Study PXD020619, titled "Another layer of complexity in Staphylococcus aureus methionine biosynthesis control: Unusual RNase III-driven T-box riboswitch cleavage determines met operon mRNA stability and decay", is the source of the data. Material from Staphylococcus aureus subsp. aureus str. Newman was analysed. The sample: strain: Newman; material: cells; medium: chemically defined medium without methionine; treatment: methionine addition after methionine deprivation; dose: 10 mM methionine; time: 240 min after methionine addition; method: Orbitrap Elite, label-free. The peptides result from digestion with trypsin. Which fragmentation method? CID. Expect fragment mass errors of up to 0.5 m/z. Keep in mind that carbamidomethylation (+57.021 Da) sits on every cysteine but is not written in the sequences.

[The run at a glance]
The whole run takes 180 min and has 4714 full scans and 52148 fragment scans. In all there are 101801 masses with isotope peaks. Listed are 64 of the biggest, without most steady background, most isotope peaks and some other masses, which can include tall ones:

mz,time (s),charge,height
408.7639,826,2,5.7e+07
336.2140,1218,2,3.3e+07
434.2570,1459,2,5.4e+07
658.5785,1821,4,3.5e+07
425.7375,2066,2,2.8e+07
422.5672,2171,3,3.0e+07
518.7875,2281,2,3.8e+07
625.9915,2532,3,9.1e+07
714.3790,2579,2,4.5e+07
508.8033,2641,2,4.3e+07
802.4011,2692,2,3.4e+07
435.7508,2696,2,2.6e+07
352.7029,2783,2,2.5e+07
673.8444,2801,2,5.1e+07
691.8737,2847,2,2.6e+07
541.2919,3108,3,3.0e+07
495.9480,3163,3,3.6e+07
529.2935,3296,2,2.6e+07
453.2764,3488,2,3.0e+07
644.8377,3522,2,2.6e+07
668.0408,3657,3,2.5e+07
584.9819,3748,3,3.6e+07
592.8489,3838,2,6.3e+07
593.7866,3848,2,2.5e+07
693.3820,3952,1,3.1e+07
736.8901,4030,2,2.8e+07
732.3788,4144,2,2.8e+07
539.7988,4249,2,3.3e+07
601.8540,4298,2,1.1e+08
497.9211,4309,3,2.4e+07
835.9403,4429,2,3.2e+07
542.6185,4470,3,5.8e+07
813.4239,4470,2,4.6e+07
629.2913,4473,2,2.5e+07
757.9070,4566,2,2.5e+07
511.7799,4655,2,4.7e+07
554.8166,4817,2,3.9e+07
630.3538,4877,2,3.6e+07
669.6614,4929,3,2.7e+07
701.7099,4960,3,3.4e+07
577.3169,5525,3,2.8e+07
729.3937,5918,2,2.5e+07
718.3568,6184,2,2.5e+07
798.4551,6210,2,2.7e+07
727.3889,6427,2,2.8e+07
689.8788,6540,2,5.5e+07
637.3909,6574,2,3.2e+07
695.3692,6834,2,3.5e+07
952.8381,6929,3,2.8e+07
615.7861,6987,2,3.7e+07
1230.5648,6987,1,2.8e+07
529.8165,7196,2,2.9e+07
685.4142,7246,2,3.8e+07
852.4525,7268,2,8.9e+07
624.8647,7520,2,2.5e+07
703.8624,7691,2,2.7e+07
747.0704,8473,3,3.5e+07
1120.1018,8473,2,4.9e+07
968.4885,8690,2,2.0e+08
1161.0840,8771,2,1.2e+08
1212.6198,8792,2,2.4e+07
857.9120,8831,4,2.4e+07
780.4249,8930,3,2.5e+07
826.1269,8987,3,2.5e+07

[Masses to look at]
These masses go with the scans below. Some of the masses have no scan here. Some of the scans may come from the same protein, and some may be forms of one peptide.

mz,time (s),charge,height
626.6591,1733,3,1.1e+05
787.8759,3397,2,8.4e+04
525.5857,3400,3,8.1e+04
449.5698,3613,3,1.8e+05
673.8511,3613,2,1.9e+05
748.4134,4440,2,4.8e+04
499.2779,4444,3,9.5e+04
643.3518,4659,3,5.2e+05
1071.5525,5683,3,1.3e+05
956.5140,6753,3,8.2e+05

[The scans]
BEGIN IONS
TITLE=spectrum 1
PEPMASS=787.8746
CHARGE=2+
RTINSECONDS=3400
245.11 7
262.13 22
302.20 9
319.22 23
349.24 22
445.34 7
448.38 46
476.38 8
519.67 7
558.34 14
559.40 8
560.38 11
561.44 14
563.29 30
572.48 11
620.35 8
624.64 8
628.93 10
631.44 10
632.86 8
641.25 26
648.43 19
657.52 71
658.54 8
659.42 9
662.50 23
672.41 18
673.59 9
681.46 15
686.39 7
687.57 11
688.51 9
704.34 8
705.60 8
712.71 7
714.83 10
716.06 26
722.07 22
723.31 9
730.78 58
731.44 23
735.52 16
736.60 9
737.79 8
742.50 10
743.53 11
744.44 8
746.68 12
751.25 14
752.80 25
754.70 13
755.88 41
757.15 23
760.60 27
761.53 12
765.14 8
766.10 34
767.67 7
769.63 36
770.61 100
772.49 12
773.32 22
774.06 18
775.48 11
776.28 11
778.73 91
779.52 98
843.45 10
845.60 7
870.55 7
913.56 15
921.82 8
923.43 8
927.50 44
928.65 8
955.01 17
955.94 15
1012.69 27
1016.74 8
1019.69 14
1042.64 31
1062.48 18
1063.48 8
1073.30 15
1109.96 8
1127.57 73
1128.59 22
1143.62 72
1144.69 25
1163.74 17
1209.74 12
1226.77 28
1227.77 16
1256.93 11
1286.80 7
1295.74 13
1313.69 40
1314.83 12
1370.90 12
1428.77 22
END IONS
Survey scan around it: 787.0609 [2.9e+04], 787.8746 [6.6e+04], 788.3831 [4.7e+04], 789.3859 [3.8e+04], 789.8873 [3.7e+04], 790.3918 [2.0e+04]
Best match: NFGLTDHQVDVSDK, firm
From: Teichoic acid biosynthesis protein B (tagB, A0A0H3K6K9)
Fragment assignments: 349.24 -> y3 +SDK, 448.38 -> y4 +V, 563.29 -> y5 +D, 662.50 -> y6 +V, 927.50 -> y8 +HQ, 1042.64 -> y9 +D, 1143.62 -> y10 +T, 572.48 -> y10++, 628.93 -> y11++ +L, 1313.69 -> y12 +G, 730.78 -> y13++ +F, 319.22 -> b3 +NFG, 648.43 -> b6 +LTD, 913.56 -> b8 +HQ, 1012.69 -> b9 +V, 1127.57 -> b10 +D, 1226.77 -> b11 +V, 1428.77 -> b13 +SD, 772.49 -> y7-H2O, 302.20 -> b3-NH3, 631.44 -> b6-NH3, 620.35 -> a6, 262.13 -> y2 or b2, 657.52 -> y12++ or b12++, 1295.74 -> b12-H2O or y12-H2O, 778.73 -> parent-H2O++, 928.65 -> y8 M+1, 1128.59 -> b10 M+1, 1144.69 -> y10 M+1, 1227.77 -> b11 M+1, 1314.83 -> y12 M+1

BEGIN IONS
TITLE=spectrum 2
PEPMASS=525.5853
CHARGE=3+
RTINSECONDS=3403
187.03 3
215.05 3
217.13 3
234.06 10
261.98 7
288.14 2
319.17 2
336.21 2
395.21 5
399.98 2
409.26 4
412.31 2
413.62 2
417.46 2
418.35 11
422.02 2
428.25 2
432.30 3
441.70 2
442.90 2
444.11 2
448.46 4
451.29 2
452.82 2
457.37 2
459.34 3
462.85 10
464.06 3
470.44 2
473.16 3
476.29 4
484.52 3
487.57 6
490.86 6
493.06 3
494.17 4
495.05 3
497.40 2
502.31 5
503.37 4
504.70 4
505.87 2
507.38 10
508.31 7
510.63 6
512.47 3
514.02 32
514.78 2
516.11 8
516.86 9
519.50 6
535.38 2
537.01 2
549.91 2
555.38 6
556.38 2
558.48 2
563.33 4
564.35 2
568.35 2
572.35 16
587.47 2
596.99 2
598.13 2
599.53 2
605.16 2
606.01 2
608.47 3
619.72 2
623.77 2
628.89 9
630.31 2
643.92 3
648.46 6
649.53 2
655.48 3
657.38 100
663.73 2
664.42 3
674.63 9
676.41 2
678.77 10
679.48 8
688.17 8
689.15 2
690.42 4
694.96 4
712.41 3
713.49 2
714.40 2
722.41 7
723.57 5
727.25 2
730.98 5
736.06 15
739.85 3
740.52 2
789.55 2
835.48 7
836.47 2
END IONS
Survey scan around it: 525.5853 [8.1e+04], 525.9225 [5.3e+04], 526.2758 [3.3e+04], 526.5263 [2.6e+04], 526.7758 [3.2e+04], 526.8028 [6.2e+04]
The same neutral mass as scan 1, at another charge and at about the same time. Recurring here: scan 1's b3, y10++ and y11++.
Best match: NFGLTDHQVDVSDK, firm
From: Teichoic acid biosynthesis protein B (tagB, A0A0H3K6K9)
Fragment assignments: 572.35 -> y10++, 628.89 -> y11++ +L, 319.17 -> b3 +NFG, 234.06 -> a2, 657.38 -> y12++ or b12++

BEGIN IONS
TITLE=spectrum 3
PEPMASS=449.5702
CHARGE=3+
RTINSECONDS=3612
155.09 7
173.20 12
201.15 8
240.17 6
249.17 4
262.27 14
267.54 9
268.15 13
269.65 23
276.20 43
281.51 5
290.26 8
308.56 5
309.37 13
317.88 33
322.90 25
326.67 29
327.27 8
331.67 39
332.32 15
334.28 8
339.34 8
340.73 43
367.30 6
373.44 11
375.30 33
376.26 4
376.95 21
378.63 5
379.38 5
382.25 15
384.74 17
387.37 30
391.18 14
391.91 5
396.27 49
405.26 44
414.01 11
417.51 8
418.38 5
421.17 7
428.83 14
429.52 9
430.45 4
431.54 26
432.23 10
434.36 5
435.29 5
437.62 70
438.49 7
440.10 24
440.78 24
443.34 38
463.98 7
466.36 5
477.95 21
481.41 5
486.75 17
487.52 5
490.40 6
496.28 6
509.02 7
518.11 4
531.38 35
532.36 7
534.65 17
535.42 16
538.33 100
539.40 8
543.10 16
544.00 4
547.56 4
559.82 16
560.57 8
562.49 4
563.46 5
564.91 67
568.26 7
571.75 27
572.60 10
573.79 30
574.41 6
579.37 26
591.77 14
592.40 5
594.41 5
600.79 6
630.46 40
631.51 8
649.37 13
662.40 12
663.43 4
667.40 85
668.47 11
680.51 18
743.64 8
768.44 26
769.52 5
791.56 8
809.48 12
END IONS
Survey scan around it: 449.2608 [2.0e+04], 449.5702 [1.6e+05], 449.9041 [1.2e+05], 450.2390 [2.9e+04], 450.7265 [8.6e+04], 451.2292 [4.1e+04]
Best match: SLHQLTEYIDK, firm
From: Teichoic acid biosynthesis protein B (tagB, A0A0H3K6K9)
Fragment assignments: 262.27 -> y2 +DK, 375.30 -> y3 +I, 538.33 -> y4 +Y, 269.65 -> y4++, 667.40 -> y5 +E, 334.28 -> y5++, 768.44 -> y6 +T, 384.74 -> y6++, 573.79 -> y9++ +HQL, 630.46 -> y10++ +L, 201.15 -> b2 +SL, 466.36 -> b4 +HQ, 579.37 -> b5 +L, 290.26 -> b5++, 680.51 -> b6 +T, 340.73 -> b6++, 809.48 -> b7 +E, 405.26 -> b7++, 486.75 -> b8++ +Y, 662.40 -> b6-H2O, 396.27 -> b7-H2O++, 477.95 -> b8-H2O++, 173.20 -> a2, 376.26 -> y3 M+1, 539.40 -> y4 M+1, 668.47 -> y5 M+1, 769.52 -> y6 M+1

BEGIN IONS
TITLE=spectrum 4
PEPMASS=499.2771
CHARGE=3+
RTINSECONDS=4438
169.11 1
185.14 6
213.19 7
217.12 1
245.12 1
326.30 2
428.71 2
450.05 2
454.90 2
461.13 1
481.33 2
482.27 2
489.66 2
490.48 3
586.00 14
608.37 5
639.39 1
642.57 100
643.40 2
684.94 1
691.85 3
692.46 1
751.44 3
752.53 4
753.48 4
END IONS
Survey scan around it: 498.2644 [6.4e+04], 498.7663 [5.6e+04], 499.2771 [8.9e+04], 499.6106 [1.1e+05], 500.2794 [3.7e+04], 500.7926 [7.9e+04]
Best match: LVLYVPTYREDK, firm
From: Teichoic acid biosynthesis protein B (tagB, A0A0H3K6K9)
Fragment assignments: 586.00 -> y9++, 642.57 -> y10++ +L, 428.71 -> y10+++, 691.85 -> y11++ +V, 213.19 -> b2 +LV, 185.14 -> a2

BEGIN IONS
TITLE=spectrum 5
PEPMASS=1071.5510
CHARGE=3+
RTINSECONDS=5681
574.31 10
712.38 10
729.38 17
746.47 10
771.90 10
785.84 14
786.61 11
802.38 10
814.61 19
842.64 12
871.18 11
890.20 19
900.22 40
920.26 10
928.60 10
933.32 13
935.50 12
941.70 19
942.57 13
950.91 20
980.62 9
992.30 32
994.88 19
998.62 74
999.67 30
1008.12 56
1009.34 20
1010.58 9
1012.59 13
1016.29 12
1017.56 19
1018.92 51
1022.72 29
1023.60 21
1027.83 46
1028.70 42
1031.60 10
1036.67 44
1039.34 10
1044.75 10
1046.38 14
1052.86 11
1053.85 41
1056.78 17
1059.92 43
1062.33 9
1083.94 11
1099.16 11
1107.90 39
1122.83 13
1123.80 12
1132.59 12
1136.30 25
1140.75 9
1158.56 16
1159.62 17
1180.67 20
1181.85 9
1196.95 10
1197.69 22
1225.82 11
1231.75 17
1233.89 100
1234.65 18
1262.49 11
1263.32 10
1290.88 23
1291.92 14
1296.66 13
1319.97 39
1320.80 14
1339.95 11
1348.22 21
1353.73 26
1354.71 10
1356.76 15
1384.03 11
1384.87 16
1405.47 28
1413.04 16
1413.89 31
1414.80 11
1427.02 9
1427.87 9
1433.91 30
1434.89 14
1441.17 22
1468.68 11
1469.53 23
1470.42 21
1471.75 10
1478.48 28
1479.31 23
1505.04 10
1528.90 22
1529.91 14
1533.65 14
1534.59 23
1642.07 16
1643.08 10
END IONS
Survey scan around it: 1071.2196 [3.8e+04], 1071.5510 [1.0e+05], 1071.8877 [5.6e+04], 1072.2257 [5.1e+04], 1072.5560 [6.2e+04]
Best match: not identified

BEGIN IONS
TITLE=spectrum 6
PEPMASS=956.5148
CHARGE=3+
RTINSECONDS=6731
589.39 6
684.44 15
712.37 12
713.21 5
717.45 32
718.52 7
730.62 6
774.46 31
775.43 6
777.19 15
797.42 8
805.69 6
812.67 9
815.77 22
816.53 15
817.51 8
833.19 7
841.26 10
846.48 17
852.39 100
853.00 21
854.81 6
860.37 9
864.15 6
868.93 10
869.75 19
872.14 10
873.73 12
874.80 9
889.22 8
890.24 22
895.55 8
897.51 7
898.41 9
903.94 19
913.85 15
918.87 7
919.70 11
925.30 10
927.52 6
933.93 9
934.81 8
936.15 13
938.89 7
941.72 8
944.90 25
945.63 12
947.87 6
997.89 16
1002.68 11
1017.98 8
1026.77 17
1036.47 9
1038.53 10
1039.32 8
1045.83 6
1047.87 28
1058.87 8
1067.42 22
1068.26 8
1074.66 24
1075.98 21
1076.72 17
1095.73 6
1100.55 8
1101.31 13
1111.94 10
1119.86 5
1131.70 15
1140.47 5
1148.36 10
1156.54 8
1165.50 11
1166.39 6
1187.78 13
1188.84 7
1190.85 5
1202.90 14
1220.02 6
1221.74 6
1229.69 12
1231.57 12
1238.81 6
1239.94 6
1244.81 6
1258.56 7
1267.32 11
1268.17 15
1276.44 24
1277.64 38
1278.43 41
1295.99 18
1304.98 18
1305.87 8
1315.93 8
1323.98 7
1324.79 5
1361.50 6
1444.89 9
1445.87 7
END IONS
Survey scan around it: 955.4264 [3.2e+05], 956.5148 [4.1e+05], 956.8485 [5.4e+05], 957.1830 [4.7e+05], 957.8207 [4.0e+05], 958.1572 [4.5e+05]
Best match: unassigned

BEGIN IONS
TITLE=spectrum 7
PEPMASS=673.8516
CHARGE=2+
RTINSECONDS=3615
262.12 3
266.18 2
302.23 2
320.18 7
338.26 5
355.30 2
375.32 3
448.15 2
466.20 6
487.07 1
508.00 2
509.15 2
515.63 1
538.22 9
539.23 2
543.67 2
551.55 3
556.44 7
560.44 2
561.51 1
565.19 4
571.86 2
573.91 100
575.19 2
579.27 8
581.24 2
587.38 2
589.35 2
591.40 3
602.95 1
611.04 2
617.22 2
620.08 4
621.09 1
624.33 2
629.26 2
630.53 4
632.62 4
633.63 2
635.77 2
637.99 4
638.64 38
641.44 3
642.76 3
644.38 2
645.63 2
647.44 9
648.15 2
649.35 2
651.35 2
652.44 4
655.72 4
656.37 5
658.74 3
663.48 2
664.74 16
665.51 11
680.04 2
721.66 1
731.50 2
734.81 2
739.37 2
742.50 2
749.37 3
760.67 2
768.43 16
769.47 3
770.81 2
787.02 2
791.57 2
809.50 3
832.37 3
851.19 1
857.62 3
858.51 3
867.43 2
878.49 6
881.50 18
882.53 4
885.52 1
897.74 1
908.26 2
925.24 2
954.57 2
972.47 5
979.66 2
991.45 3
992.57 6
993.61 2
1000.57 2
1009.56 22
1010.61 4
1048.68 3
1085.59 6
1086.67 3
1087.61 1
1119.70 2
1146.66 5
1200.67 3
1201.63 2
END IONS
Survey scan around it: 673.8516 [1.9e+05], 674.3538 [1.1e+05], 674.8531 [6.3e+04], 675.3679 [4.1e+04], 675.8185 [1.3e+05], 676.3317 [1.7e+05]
Same neutral mass as scan 3, in a different charge state and at about the same time. Shared peaks include that scan's b4, b5, b7, y2, y3, y4, y6 and y9++.
Best match: SLHQLTEYIDK, firm
From: Teichoic acid biosynthesis protein B (tagB, A0A0H3K6K9)
Fragment assignments: 262.12 -> y2 +DK, 375.32 -> y3 +I, 538.22 -> y4 +Y, 768.43 -> y6 +TE, 881.50 -> y7 +L, 1009.56 -> y8 +Q, 1146.66 -> y9 +H, 573.91 -> y9++, 338.26 -> b3 +SLH, 466.20 -> b4 +Q, 579.27 -> b5 +L, 809.50 -> b7 +TE, 972.47 -> b8 +Y, 1085.59 -> b9 +I, 1200.67 -> b10 +D, 991.45 -> y8-H2O, 992.57 -> y8-NH3, 320.18 -> b3-H2O, 652.44 -> a6, 664.74 -> parent-H2O++, 539.23 -> y4 M+1, 769.47 -> y6 M+1, 882.53 -> y7 M+1, 993.61 -> y8-NH3 M+1, 1010.61 -> y8 M+1, 1086.67 -> b9 M+1, 1201.63 -> b10 M+1

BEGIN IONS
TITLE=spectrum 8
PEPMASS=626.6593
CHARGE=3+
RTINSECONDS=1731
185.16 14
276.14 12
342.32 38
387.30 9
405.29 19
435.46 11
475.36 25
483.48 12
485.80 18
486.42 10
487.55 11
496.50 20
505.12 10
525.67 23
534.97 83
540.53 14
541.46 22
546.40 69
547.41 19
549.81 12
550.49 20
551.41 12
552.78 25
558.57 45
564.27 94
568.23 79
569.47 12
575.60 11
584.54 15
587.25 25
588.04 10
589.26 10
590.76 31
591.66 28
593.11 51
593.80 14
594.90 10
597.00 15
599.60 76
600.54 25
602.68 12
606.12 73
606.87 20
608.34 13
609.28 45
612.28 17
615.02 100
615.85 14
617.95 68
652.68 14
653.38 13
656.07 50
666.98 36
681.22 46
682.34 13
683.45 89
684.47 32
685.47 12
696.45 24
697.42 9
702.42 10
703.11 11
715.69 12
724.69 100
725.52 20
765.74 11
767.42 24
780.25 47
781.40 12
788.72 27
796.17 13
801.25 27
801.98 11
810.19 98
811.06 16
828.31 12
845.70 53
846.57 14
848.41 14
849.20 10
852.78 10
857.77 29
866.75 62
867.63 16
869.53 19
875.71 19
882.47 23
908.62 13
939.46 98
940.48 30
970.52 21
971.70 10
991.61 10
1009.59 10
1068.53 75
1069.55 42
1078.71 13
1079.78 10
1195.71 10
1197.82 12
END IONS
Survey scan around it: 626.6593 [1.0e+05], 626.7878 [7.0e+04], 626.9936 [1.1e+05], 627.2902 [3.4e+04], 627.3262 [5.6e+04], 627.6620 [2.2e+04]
Best match: TSNQHIVQTWHASGALK, firm
From: Teichoic acid biosynthesis protein B (tagB, A0A0H3K6K9)
Fragment assignments: 475.36 -> y5, 546.40 -> y6 +A, 683.45 -> y7 +H, 342.32 -> y7++, 869.53 -> y8 +W, 435.46 -> y8++, 970.52 -> y9 +T, 485.80 -> y9++, 549.81 -> y10++ +Q, 1197.82 -> y11 +V, 599.60 -> y11++, 656.07 -> y12++ +I, 724.69 -> y13++ +H, 788.72 -> y14++ +Q, 845.70 -> y15++ +N, 564.27 -> y15+++, 593.11 -> y16+++ +S, 568.23 -> b5, 681.22 -> b6 +I, 780.25 -> b7 +V, 1009.59 -> b9 +QT, 1195.71 -> b10 +W, 666.98 -> b11++ +H, 702.42 -> b12++ +A, 810.19 -> b15++ +SGA, 866.75 -> b16++ +L, 547.41 -> y6 M+1, 682.34 -> b6 M+1, 684.47 -> y7 M+1, 781.40 -> b7 M+1, 971.70 -> y9 M+1

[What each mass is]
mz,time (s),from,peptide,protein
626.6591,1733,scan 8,TSNQHIVQTWHASGALK,tagB
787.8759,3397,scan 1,NFGLTDHQVDVSDK,tagB
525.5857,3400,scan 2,NFGLTDHQVDVSDK,tagB
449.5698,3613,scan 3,SLHQLTEYIDK,tagB
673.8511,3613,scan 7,SLHQLTEYIDK,tagB
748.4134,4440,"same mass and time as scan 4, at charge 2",LVLYVPTYREDK,tagB
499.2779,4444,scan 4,LVLYVPTYREDK,tagB
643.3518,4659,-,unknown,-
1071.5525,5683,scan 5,unknown,-
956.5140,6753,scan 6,unknown,-

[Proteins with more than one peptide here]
- Scans 1, 2, 3, 4, 7 and 8: 4 peptides of Teichoic acid biosynthesis protein B (tagB, A0A0H3K6K9). These scans cover residues 111-141, 212-223 and 353-363 of its 367 residues.